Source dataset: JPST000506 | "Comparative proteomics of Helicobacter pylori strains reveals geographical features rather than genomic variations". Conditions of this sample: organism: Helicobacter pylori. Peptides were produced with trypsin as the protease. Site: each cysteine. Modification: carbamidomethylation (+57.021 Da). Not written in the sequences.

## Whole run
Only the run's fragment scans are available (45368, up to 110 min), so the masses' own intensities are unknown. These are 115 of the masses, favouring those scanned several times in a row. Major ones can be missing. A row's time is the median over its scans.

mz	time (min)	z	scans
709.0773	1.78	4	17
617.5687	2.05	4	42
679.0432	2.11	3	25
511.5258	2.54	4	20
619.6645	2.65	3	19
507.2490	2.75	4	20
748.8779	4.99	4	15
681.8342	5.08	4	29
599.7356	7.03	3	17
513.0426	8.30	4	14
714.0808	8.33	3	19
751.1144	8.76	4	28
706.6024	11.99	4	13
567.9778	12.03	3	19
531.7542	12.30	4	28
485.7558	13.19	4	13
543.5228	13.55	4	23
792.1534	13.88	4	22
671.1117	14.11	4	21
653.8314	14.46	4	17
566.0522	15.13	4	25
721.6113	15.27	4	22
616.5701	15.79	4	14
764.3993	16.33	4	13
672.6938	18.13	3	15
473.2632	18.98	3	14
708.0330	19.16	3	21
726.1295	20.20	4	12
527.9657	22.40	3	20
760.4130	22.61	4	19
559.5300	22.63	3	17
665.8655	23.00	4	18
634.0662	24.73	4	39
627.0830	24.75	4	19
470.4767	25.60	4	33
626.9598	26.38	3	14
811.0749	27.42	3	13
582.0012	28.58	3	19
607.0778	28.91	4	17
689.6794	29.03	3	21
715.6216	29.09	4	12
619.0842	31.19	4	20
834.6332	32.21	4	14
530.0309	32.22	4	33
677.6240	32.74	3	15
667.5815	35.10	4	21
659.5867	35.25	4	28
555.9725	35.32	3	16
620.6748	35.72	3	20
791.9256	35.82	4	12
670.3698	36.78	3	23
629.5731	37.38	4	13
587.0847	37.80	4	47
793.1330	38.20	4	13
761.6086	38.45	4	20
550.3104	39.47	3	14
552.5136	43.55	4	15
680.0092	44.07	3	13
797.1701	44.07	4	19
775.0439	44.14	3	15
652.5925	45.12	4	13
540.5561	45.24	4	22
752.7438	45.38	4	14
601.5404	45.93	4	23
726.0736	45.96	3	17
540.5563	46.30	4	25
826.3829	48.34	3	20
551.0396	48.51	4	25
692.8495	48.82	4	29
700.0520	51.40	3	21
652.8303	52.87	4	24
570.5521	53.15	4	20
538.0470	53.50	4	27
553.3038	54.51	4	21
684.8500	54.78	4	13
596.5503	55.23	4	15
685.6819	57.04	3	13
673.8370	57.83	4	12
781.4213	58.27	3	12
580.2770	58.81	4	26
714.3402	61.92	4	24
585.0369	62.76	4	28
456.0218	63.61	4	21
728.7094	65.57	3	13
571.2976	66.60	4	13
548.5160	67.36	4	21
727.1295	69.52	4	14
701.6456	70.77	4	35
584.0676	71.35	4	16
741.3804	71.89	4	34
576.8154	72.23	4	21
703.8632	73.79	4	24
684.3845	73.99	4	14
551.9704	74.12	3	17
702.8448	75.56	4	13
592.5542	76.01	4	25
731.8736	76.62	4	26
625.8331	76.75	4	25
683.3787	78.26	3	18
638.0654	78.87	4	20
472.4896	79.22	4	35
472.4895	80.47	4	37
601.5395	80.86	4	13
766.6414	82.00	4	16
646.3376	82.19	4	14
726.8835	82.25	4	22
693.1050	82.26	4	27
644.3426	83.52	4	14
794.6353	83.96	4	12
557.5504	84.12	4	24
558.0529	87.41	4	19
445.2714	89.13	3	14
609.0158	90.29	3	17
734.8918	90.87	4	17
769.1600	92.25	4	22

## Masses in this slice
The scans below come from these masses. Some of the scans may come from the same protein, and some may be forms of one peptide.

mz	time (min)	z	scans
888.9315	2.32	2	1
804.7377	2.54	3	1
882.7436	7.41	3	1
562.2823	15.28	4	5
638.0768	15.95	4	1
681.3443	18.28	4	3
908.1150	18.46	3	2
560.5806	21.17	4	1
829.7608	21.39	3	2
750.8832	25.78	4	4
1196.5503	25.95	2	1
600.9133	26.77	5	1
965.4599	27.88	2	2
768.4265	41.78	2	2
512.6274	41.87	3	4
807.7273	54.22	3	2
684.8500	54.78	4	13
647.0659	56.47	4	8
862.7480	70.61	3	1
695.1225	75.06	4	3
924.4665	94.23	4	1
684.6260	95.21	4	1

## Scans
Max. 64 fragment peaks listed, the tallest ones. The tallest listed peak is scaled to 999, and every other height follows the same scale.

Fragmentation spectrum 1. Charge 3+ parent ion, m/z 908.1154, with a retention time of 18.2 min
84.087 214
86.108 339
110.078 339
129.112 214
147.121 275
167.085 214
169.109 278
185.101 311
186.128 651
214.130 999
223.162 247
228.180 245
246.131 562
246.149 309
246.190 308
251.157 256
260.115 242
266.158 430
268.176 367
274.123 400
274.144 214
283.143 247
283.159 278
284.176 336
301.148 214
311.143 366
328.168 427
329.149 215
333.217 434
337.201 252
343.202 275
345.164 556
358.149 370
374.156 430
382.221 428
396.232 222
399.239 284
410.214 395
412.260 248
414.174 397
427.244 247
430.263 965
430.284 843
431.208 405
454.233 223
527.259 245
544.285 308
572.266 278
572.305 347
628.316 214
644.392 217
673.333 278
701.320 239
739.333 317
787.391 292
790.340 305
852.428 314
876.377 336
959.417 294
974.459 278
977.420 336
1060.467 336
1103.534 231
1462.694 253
Candidates:
- GGVNVCLASMLTGYHIEFETIPSVK (confidence 90%)
Source protein: Transcription termination/antitermination protein NusA (nusA, A0ABD7CDZ3)
Assigned peaks:
| m/z | ion |
|---|---|
| 246.190 | y2 |
| 333.217 | y3 |
| 430.263 | y4 |
| 644.392 | y6 |
| 214.130 | b3 |
| 328.168 | b4 |
| 427.244 | b5 |
| 412.260 | y4-18 |
| 311.143 | b4-17 |
| 410.214 | b5-17 |
| 186.128 | a3 |
| 399.239 | a5 |

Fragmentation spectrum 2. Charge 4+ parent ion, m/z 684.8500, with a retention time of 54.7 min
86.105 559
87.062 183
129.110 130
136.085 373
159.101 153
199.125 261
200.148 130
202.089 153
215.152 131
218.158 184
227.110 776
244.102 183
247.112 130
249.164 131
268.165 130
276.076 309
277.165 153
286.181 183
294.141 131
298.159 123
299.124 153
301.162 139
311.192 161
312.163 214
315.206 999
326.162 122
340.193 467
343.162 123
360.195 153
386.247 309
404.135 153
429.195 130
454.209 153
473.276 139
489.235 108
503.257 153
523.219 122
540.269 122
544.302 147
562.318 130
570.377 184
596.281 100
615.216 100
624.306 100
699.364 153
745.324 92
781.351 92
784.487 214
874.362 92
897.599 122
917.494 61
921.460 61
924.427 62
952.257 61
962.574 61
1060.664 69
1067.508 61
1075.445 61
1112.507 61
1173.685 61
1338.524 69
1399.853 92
Candidates:
- ENIDCIEYSNVPEIYITLALAPAK (confidence 99%)
Source protein: Transcription termination/antitermination protein NusA (nusA, A0ABD7CDZ3)
Assigned peaks:
| m/z | ion |
|---|---|
| 218.158 | y2 |
| 315.206 | y3 |
| 386.247 | y4 |
| 570.377 | y6 |
| 784.487 | y8 |
| 897.599 | y9 |
| 1060.664 | y10 |
| 1173.685 | y11 |
| 1399.853 | y13 |
| 244.102 | b2 |
| 745.324 | b6 |
| 874.362 | b7 |
| 200.148 | y2-18 |
| 277.165 | y6-17(2+) |
| 454.209 | b4-18 |
| 615.216 | b5-17 |
| 286.181 | TLA internal |
| 301.162 | SNV internal |
| 340.193 | PEI internal |
| 503.257 | PEIY internal |

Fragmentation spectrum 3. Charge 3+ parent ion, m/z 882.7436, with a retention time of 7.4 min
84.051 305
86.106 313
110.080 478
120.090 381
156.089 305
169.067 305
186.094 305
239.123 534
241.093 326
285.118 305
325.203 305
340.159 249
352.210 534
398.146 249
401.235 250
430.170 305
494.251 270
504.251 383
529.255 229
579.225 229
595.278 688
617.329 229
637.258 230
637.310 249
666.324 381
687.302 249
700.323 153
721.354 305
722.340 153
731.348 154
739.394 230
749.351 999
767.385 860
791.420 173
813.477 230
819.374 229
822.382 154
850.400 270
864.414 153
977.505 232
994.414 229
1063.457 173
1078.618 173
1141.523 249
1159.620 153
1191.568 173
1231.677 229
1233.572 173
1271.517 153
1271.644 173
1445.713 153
Candidates:
- THLQDATPLTLGQEFSGYASMLEH (confidence 99%)
Source protein: Fumarate hydratase class II (fumC, Q9ZJQ9)
Assigned peaks:
| m/z | ion |
|---|---|
| 285.118 | y2 |
| 529.255 | y4 |
| 687.302 | y6 |
| 850.400 | y7 |
| 994.414 | y9 |
| 1141.523 | y10 |
| 239.123 | b2 |
| 352.210 | b3 |
| 595.278 | b5 |
| 666.324 | b6 |
| 767.385 | b7 |
| 864.414 | b8 |
| 977.505 | b9 |
| 749.351 | b7-18 |
| 1231.677 | b12-17 |

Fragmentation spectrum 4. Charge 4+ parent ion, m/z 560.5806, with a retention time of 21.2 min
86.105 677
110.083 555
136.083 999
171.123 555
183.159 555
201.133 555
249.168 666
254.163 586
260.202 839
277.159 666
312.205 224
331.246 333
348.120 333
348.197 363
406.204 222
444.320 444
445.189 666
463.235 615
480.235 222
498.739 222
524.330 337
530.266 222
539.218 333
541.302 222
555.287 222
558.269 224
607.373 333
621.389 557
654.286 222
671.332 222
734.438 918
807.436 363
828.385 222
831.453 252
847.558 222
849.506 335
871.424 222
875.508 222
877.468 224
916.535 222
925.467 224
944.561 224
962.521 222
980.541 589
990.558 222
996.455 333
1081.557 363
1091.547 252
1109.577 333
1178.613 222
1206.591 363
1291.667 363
Candidates:
- LPTMDIGGPRAPLISLYIALK (confidence 90%)
Source protein: ABC transporter substrate-binding protein (EC574_02695, A0A438ZK86)
Assigned peaks:
| m/z | ion |
|---|---|
| 260.202 | y2 |
| 331.246 | y3 |
| 444.320 | y4 |
| 607.373 | y5 |
| 558.269 | b5 |
| 671.332 | b6 |
| 1109.577 | b11 |
| 555.287 | b11(2+) |
| 1206.591 | b12 |
| 990.558 | b19(2+) |
| 1091.547 | b11-18 |
| 530.266 | a5 |

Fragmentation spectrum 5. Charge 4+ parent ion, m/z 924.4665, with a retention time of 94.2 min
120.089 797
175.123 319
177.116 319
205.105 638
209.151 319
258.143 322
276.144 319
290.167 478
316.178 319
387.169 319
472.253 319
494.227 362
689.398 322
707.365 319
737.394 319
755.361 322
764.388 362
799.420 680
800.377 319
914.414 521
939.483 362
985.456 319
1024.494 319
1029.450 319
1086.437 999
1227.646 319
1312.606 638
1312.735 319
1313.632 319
Candidates:
- GFAFASGLAGIHAVFSLLQSGDHVLLGDDVYGGTFR (confidence 85%)
- something else (confidence 15%)
Source protein: Cystathionine gamma-synthase (BB451_00905, A0AB73RRE6)
Assigned peaks:
| m/z | ion |
|---|---|
| 175.123 | y1 |
| 799.420 | y7 |
| 914.414 | y8 |
| 1029.450 | y9 |
| 1312.606 | y12 |
| 939.483 | y26(3+) |
| 205.105 | b2 |
| 276.144 | b3 |
| 494.227 | b5 |
| 258.143 | SGL internal |

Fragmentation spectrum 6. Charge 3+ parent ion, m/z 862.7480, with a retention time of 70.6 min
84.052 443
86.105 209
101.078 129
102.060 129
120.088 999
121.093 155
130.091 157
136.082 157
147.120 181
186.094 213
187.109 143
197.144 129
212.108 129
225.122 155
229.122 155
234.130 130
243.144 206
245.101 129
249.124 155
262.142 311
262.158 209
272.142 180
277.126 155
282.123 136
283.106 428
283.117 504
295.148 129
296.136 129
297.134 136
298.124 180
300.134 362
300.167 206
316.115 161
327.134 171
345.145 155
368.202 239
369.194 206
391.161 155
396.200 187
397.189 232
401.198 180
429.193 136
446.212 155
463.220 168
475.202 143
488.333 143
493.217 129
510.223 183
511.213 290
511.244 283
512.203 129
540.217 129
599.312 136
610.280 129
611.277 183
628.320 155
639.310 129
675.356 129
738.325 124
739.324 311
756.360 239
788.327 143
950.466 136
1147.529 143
Candidates:
- QGNLDVELEFFQTNFEGEIIDK as its M+1 isotope (confidence 40%)
- QGNLDVELEFFQTN[Deamidated]FEGEIIDK (confidence 5%)
- something else (confidence 55%)
The 1 Da shift has two readings: isotope or deamidation.
Source protein: 3-dehydroquinate dehydratase (aroQ, Q48255), if the peptide is right
Assigned peaks (first sequence):
| m/z | ion |
|---|---|
| 262.142 | y2 |
| 186.094 | b2 |
| 300.134 | b3 |
| 756.360 | b7 |
| 130.091 | y1-17 |
| 282.123 | b3-18 |
| 283.106 | b3-17 |
| 396.200 | b4-17 |
| 511.213 | b5-17 |
| 610.280 | b6-17 |
| 739.324 | b7-17 |
| 272.142 | a3 |
| 316.115 | EGE internal |
| 391.161 | NFE internal |
| 611.277 | b6-17 13C |

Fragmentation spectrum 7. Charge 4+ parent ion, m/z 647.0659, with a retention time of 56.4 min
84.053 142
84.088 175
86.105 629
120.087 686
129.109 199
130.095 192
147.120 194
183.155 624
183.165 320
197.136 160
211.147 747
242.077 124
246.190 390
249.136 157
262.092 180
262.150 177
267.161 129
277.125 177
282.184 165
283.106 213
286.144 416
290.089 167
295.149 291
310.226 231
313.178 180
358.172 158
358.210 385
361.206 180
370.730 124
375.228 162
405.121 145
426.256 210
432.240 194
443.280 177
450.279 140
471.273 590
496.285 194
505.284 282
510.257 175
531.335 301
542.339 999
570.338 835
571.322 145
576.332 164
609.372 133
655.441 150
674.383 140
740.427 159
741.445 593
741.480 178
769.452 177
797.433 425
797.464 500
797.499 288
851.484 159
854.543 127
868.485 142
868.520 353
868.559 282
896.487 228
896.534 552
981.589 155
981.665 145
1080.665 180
Candidates:
- QGNLDVELEFFQTNFEGEIIDK (confidence 60%)
- something else (confidence 40%)
Source protein: 3-dehydroquinate dehydratase (aroQ, Q48255), if the peptide is right
Assigned peaks:
| m/z | ion |
|---|---|
| 262.150 | y2 |
| 375.228 | y3 |
| 674.383 | y6 |
| 358.210 | y3-17 |
| 471.273 | y4-17 |
| 283.106 | b3-17 |

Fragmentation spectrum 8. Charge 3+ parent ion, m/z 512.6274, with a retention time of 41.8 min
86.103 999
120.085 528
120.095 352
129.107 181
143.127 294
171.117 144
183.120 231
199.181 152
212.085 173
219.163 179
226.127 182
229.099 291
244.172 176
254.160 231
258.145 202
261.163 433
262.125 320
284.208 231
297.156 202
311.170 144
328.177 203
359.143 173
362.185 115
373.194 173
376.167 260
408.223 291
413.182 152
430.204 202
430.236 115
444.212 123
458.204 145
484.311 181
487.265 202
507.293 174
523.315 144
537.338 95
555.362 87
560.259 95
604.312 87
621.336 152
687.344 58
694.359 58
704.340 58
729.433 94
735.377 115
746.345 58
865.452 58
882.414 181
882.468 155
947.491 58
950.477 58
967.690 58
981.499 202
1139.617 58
Candidates:
- GLLLSAVFNNVFNK (confidence 99%)
Source protein: Iron-regulated outer membrane protein FrpB (frpB_2, A0A7G1HNH9)
Assigned peaks:
| m/z | ion |
|---|---|
| 261.163 | y2 |
| 408.223 | y3 |
| 507.293 | y4 |
| 621.336 | y5 |
| 311.170 | y5(2+) |
| 735.377 | y6 |
| 882.468 | y7 |
| 981.499 | y8 |
| 1139.617 | y10 |
| 171.117 | b2 |
| 284.208 | b3 |
| 484.311 | b5 |
| 555.362 | b6 |
| 604.312 | y5-17 |
| 865.452 | y7-17 |
| 537.338 | b6-18 |
| 258.145 | SAV internal |
| 376.167 | FNN internal |

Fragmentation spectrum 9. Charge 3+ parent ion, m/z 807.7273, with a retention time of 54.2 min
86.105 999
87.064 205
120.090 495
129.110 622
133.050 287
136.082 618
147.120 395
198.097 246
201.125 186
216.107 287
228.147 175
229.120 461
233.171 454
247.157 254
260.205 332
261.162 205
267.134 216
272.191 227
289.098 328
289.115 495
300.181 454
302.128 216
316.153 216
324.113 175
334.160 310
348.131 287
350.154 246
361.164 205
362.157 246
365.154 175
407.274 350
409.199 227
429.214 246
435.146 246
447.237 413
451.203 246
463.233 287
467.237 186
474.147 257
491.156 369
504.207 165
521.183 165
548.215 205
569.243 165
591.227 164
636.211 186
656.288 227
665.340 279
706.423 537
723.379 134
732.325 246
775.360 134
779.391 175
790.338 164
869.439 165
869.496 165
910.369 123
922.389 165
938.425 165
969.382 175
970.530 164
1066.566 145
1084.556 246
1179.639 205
Candidates:
- GVIDSYCQSDVLNTYWLFLK (confidence 90%)
Source protein: 3'-5' exonuclease (C2842_03540, A0AAC8SBB1)
Assigned peaks:
| m/z | ion |
|---|---|
| 260.205 | y2 |
| 407.274 | y3 |
| 706.423 | y5 |
| 869.496 | y6 |
| 970.530 | y7 |
| 1084.556 | y8 |
| 1066.566 | y8-18 |
| 1179.639 | y9-18 |

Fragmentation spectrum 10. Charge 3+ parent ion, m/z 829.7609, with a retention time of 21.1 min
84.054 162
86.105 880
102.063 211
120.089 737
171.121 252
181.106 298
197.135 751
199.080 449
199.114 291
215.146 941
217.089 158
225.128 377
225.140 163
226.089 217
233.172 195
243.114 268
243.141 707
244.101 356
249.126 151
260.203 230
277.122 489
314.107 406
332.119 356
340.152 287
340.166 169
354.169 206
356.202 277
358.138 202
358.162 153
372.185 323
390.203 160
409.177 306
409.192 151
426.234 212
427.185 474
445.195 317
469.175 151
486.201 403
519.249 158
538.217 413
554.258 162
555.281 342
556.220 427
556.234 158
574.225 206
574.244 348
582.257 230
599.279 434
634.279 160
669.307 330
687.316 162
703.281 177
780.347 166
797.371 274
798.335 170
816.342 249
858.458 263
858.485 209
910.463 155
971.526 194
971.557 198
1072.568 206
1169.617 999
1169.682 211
Candidates:
- EIDSEIELFEIPTINENQIIK (confidence 99%)
Source protein: DEAD-box ATP-dependent RNA helicase RhpA (rhpA, O25029)
Assigned peaks:
| m/z | ion |
|---|---|
| 260.203 | y2 |
| 858.458 | y7 |
| 971.557 | y8 |
| 1072.568 | y9 |
| 1169.682 | y10 |
| 243.141 | b2 |
| 358.162 | b3 |
| 445.195 | b4 |
| 574.244 | b5 |
| 687.316 | b6 |
| 816.342 | b7 |
| 225.128 | b2-18 |
| 340.152 | b3-18 |
| 427.185 | b4-18 |
| 556.220 | b5-18 |
| 669.307 | b6-18 |
| 798.335 | b7-18 |
| 215.146 | a2 |
| 354.169 | EIE-18 internal |
| 358.138 | NEN internal |
| 372.185 | EIE internal |
| 390.203 | ELF internal |
| 426.234 | PTIN internal |
| 486.201 | NENQ internal |
| 519.249 | ELFE internal |
| 555.281 | PTINE internal |

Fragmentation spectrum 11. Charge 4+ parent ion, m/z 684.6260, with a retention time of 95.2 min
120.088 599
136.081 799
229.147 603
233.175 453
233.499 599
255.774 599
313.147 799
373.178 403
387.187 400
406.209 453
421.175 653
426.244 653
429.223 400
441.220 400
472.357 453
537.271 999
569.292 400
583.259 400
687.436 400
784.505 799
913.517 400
Candidates:
- VSEGIISLYEQLTEIFEPSQLVLK (confidence 60%)
- something else (confidence 40%)
Source protein: DEAD-box ATP-dependent RNA helicase RhpA (rhpA, O25029), if the peptide is right
Assigned peaks:
| m/z | ion |
|---|---|
| 472.357 | y4 |
| 784.505 | y7 |
| 373.178 | b4 |
| 387.187 | SEGI internal |
| 406.209 | LYE internal |
| 421.175 | YEQ internal |
| 426.244 | PSQL internal |

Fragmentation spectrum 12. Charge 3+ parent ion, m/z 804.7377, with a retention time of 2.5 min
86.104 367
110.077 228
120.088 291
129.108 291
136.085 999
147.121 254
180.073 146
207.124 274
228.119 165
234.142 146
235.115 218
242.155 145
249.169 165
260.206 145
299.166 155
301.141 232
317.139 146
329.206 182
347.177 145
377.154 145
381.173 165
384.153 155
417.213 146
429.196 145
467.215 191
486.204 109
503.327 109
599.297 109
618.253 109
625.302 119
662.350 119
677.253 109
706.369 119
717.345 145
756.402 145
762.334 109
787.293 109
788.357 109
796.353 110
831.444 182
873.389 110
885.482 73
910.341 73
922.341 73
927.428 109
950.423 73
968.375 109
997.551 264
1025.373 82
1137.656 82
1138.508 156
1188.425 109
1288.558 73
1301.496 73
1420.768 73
Candidates:
- IGYQHYFNDYIGLAYYGIIK as its M+1 isotope (confidence 90%)
Source protein: Outer membrane protein C (B0X41_01210, A0AB36KHF4)
Assigned peaks:
| m/z | ion |
|---|---|
| 260.206 | y2 |
| 756.402 | y6 |
| 997.551 | y9 |
| 599.297 | b5 |
| 762.334 | b6 |
| 1138.508 | b9 |

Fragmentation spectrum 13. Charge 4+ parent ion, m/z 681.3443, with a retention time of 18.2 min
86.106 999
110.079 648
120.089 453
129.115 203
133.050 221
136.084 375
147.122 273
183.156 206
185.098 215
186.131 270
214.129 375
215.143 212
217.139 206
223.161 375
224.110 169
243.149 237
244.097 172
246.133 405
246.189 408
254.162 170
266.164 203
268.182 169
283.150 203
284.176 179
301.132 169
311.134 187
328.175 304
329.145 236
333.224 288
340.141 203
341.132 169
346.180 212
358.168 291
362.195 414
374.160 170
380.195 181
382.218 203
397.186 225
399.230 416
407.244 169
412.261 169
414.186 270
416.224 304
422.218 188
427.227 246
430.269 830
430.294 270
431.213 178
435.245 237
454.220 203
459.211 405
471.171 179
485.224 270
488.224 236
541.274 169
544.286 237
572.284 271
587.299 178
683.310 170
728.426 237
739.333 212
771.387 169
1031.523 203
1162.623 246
Same neutral mass as scan 1, at another charge and at about the same time. Recurring here: that scan's b4, y2, y3 and y4.
Candidates:
- GGVNVCLASMLTGYHIEFETIPSVK (confidence 90%)
Source protein: Transcription termination/antitermination protein NusA (nusA, A0ABD7CDZ3)
Assigned peaks:
| m/z | ion |
|---|---|
| 246.189 | y2 |
| 333.224 | y3 |
| 430.269 | y4 |
| 1162.623 | y10 |
| 328.175 | b4 |
| 427.227 | b5 |
| 771.387 | b8 |
| 412.261 | y4-18 |
| 1031.523 | y9-18 |
| 311.134 | b4-17 |
| 683.310 | b7-17 |
| 186.131 | a3 |

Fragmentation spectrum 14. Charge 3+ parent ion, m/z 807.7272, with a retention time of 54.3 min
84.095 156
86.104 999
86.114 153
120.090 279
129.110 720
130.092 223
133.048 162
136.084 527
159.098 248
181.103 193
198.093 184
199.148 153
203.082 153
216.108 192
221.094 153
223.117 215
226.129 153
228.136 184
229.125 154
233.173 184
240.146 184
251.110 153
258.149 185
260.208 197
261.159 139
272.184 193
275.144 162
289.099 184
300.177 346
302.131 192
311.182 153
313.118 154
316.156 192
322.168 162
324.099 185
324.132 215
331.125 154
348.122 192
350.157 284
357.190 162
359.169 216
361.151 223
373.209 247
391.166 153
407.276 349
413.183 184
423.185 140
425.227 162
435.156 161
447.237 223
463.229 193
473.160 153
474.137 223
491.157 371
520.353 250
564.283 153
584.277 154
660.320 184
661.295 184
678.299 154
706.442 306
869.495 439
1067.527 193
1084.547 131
Same precursor as scan 9 and at about the same time. The peaks in common include scan 9's y2, y3, y6 and y8.
Candidates:
- GVIDSYCQSDVLNTYWLFLK (confidence 90%)
Source protein: 3'-5' exonuclease (C2842_03540, A0AAC8SBB1)
Assigned peaks:
| m/z | ion |
|---|---|
| 260.208 | y2 |
| 407.276 | y3 |
| 520.353 | y4 |
| 706.442 | y5 |
| 869.495 | y6 |
| 1084.547 | y8 |
| 130.092 | y1-17 |
| 1067.527 | y8-17 |

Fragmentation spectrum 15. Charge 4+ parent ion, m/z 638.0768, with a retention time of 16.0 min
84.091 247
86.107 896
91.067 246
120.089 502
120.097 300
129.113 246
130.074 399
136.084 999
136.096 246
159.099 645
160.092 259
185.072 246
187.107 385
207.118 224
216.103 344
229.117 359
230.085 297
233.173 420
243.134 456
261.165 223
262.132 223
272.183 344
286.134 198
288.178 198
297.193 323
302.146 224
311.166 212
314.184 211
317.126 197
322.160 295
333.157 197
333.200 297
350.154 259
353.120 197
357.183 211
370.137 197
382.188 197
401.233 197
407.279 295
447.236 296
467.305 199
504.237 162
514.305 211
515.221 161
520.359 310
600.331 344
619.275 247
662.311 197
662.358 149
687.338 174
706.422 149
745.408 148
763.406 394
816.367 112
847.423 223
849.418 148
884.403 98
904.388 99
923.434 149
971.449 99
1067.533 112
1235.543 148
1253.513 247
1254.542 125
Candidates:
- KGVIDSYCQSDVLNTYWLFLK (confidence 90%)
Source protein: 3'-5' exonuclease (C2842_03540, A0AAC8SBB1)
Assigned peaks:
| m/z | ion |
|---|---|
| 407.279 | y3 |
| 520.359 | y4 |
| 706.422 | y5 |
| 600.331 | b6 |
| 763.406 | b7 |
| 382.188 | b7(2+) |
| 923.434 | b8 |
| 1253.513 | b11 |
| 1067.533 | y8-17 |
| 745.408 | b7-18 |
| 1235.543 | b11-18 |

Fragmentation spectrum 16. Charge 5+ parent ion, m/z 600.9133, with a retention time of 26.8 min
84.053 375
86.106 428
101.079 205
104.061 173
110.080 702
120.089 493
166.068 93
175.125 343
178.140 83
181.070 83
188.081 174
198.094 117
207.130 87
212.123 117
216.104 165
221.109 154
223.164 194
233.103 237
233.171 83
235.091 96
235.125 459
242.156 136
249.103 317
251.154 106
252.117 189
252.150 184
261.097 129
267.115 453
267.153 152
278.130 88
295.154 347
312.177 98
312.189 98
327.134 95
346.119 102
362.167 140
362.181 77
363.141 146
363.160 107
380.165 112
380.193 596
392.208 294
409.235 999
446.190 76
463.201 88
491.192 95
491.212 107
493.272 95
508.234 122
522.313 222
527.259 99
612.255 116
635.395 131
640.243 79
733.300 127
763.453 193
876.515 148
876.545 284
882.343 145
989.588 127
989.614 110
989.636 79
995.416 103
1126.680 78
Candidates:
- MEQNHQNLQSQFFIEHILQILPHR (confidence 99%)
Source protein: 3-hydroxyacyl-[acyl-carrier-protein] dehydratase FabZ (fabZ, A0A0J8JTU1)
Assigned peaks:
| m/z | ion |
|---|---|
| 175.125 | y1 |
| 312.177 | y2 |
| 409.235 | y3 |
| 522.313 | y4 |
| 635.395 | y5 |
| 763.453 | y6 |
| 876.545 | y7 |
| 989.636 | y8 |
| 1126.680 | y9 |
| 261.097 | b2 |
| 640.243 | b5 |
| 882.343 | b7 |
| 995.416 | b8 |
| 295.154 | y2-17 |
| 392.208 | y3-17 |
| 233.103 | a2 |
| 612.255 | a5 |
| 362.181 | IEH-18 internal |
| 363.160 | SQF internal |
| 380.165 | QNH internal |
| 380.193 | IEH internal |
| 493.272 | IEHI internal |
| 527.259 | FIEH internal |

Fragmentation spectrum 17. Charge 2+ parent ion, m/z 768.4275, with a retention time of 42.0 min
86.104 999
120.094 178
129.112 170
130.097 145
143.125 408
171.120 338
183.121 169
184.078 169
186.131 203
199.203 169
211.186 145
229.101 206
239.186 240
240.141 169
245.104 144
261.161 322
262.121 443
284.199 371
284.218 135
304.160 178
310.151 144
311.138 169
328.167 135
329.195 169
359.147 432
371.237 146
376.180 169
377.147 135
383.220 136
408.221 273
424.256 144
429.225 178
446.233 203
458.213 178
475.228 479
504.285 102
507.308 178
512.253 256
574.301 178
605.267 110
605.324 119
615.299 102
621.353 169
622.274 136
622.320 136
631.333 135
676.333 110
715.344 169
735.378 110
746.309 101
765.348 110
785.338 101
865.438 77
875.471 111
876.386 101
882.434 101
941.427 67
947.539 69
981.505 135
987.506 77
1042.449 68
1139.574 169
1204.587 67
Same neutral mass as scan 8, in a different charge state and at about the same time. The peaks in common include that scan's b2, b3, y2, y3, y6 and y8.
Candidates:
- GLLLSAVFNNVFNK (confidence 99%)
Source protein: Iron-regulated outer membrane protein FrpB (frpB_2, A0A7G1HNH9)
Assigned peaks:
| m/z | ion |
|---|---|
| 261.161 | y2 |
| 408.221 | y3 |
| 507.308 | y4 |
| 621.353 | y5 |
| 735.378 | y6 |
| 882.434 | y7 |
| 981.505 | y8 |
| 1139.574 | y10 |
| 171.120 | b2 |
| 284.199 | b3 |
| 865.438 | y7-17 |

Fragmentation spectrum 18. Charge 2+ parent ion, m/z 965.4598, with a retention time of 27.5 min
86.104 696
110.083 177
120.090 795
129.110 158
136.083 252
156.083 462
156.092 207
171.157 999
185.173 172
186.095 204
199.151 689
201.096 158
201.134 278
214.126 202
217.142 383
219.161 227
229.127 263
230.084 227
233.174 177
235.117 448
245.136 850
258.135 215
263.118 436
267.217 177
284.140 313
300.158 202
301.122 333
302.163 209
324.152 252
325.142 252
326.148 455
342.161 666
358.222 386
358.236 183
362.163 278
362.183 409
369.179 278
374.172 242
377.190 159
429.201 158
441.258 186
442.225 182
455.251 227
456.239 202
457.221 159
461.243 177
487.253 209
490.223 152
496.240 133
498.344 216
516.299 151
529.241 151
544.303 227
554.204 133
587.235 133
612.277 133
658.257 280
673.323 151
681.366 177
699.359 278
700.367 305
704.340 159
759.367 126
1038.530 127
Candidates:
- VVFDLNDAEVEPFLWH (confidence 90%)
Source protein: ABC transporter substrate-binding protein (EC574_02695, A0A438ZK86)
Assigned peaks:
| m/z | ion |
|---|---|
| 156.083 | y1 |
| 342.161 | y2 |
| 455.251 | y3 |
| 699.359 | y5 |
| 199.151 | b2 |
| 461.243 | b4 |
| 324.152 | y2-18 |
| 1038.530 | y8-18 |
| 171.157 | a2 |

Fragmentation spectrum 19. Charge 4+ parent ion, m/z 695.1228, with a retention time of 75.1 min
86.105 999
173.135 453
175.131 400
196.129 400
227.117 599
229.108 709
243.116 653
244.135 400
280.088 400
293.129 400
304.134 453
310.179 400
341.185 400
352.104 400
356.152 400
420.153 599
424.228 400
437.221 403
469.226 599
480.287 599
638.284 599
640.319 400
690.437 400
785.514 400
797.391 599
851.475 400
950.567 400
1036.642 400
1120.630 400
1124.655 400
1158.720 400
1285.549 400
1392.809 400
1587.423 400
Candidates:
- LPGSSPEEMENNIVRPLELELLGLK (confidence 60%)
- something else (confidence 40%)
Source protein: Efflux RND transporter permease subunit (F7218_04310, A0A7K1P072), if the peptide is right
Assigned peaks:
| m/z | ion |
|---|---|
| 785.514 | y7 |
| 1124.655 | y10 |
| 690.437 | y12(2+) |
| 797.391 | b8 |
| 1285.549 | b12 |
| 424.228 | b5-18 |

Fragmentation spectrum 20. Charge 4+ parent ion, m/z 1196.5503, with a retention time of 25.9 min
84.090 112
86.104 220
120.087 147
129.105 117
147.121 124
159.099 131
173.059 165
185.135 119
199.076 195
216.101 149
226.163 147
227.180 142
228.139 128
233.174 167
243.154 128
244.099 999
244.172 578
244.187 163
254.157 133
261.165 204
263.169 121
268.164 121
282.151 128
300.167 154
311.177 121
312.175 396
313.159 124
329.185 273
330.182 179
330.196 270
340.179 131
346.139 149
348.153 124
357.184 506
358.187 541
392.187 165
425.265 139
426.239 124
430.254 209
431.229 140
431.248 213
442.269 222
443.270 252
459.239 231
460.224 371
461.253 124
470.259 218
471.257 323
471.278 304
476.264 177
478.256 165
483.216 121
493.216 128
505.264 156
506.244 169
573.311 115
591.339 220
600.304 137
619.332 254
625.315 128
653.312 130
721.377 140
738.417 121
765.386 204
Candidates: not identified

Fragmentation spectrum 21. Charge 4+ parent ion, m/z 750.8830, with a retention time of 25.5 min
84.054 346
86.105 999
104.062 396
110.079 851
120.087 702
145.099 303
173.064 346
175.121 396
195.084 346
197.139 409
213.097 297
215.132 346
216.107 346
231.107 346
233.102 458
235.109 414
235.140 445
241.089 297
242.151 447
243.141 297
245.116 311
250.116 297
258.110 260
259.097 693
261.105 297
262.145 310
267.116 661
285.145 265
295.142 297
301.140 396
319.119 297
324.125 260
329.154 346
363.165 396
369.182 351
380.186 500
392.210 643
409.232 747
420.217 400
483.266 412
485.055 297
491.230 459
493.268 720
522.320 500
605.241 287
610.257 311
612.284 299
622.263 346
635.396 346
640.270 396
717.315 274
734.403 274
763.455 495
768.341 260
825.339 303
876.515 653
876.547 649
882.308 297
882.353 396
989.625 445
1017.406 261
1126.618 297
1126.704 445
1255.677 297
The same neutral mass as scan 16, in a different charge state. The peaks in common include scan 16's y1, y3, y4, y5, y6, y7, y8 and y9.
Candidates:
- MEQNHQNLQSQFFIEHILQILPHR (confidence 90%)
Source protein: 3-hydroxyacyl-[acyl-carrier-protein] dehydratase FabZ (fabZ, A0A0J8JTU1)
Assigned peaks:
| m/z | ion |
|---|---|
| 175.121 | y1 |
| 409.232 | y3 |
| 522.320 | y4 |
| 635.396 | y5 |
| 763.455 | y6 |
| 876.547 | y7 |
| 989.625 | y8 |
| 1126.704 | y9 |
| 640.270 | b5 |
| 882.353 | b7 |
| 295.142 | y2-17 |
| 392.210 | y3-17 |
| 622.263 | b5-18 |
| 233.102 | a2 |
| 363.165 | SQF internal |
| 491.230 | QSQF internal |

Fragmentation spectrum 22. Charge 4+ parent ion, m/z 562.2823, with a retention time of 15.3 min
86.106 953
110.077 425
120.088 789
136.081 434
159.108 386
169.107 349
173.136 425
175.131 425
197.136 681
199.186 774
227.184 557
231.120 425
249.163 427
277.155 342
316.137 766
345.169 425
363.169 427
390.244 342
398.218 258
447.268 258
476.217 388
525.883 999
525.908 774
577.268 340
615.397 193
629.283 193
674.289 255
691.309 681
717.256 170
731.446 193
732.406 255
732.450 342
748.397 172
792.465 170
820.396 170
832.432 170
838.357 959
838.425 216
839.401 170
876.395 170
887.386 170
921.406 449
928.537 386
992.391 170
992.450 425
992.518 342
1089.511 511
Candidates:
- IIYLGSFAEVPAM[Oxidation]FNTWDR (confidence 90%)
Source protein: a variant or close relative of ABC transporter substrate-binding protein (EC574_02695, A0A438ZK86)
Assigned peaks:
| m/z | ion |
|---|---|
| 476.217 | y3 |
| 577.268 | y4 |
| 691.309 | y5 |
| 838.357 | y6 |
| 227.184 | b2 |
| 390.244 | b3 |
| 674.289 | y5-17 |
| 820.396 | y6-18 |
| 921.406 | y7-64 |
| 992.450 | y8-64 |
| 1089.511 | y9-64 |
| 199.186 | a2 |

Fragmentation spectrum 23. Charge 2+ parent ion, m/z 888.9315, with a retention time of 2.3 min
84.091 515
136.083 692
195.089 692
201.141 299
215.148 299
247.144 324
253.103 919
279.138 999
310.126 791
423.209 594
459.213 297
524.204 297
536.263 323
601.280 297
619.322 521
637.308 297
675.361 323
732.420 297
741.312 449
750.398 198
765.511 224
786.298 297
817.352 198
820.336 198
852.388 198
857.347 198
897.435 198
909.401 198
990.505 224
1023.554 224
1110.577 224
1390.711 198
Candidates:
- DHGLLTIVDNTFATPY (confidence 90%)
Source protein: Cystathionine gamma-synthase (BB451_00905, A0AB73RRE6)
Assigned peaks:
| m/z | ion |
|---|---|
| 279.138 | y2 |
| 310.126 | b3 |
| 423.209 | b4 |
| 536.263 | b5 |
| 637.308 | b6 |
| 750.398 | b7 |
| 619.322 | b6-18 |
| 732.420 | b7-18 |

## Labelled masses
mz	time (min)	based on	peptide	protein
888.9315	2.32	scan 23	DHGLLTIVDNTFATPY	Cystathionine gamma-synthase (A0AB73RRE6)
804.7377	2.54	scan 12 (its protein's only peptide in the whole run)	IGYQHYFNDYIGLAYYGIIK as its M+1 isotope	Outer membrane protein C (A0AB36KHF4) (rests on one peptide)
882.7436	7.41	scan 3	THLQDATPLTLGQEFSGYASMLEH	fumC
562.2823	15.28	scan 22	IIYLGSFAEVPAM[Oxidation]FNTWDR	a variant or close relative of ABC transporter substrate-binding protein (A0A438ZK86)
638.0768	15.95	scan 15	KGVIDSYCQSDVLNTYWLFLK	3'-5' exonuclease (A0AAC8SBB1)
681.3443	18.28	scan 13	GGVNVCLASMLTGYHIEFETIPSVK	nusA
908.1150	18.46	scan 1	GGVNVCLASMLTGYHIEFETIPSVK	nusA
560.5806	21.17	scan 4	LPTMDIGGPRAPLISLYIALK	ABC transporter substrate-binding protein (A0A438ZK86)
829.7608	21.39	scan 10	EIDSEIELFEIPTINENQIIK	rhpA
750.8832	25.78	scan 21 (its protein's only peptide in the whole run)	MEQNHQNLQSQFFIEHILQILPHR	fabZ (rests on one peptide)
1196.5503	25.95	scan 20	unlabelled	-
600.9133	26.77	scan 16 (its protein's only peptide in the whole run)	MEQNHQNLQSQFFIEHILQILPHR	fabZ (rests on one peptide)
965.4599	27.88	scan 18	VVFDLNDAEVEPFLWH	ABC transporter substrate-binding protein (A0A438ZK86)
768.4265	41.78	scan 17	GLLLSAVFNNVFNK	Iron-regulated outer membrane protein FrpB (A0A7G1HNH9)
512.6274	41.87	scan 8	GLLLSAVFNNVFNK	Iron-regulated outer membrane protein FrpB (A0A7G1HNH9)
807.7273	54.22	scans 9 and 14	GVIDSYCQSDVLNTYWLFLK	3'-5' exonuclease (A0AAC8SBB1)
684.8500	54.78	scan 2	ENIDCIEYSNVPEIYITLALAPAK	nusA
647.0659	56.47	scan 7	QGNLDVELEFFQTNFEGEIIDK (uncertain)	aroQ, if the peptide is right
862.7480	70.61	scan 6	QGNLDVELEFFQTNFEGEIIDK as its M+1 isotope (only a guess)	aroQ, if the peptide is right
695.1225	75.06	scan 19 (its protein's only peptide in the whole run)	LPGSSPEEMENNIVRPLELELLGLK (uncertain)	Efflux RND transporter permease subunit (A0A7K1P072), if the peptide is right (rests on one peptide)
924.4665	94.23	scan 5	GFAFASGLAGIHAVFSLLQSGDHVLLGDDVYGGTFR	Cystathionine gamma-synthase (A0AB73RRE6)
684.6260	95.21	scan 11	VSEGIISLYEQLTEIFEPSQLVLK (uncertain)	rhpA, if the peptide is right

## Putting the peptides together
- Scans 1, 2 and 13: 2 peptides of Transcription termination/antitermination protein NusA (nusA, A0ABD7CDZ3). These scans cover residues 272-295 and 346-370 of its 395 residues.
- Scans 4, 18 and 22: 3 peptides of ABC transporter substrate-binding protein (EC574_02695, A0A438ZK86) or of its close relatives.
- Scans 5 and 23: 2 peptides of Cystathionine gamma-synthase (BB451_00905, A0AB73RRE6). These scans cover residues 68-103 and 162-177 of its 380 residues.
- Scans 9, 14 and 15: 2 peptides of 3'-5' exonuclease (C2842_03540, A0AAC8SBB1). These scans cover residues 204-224 of its 270 residues.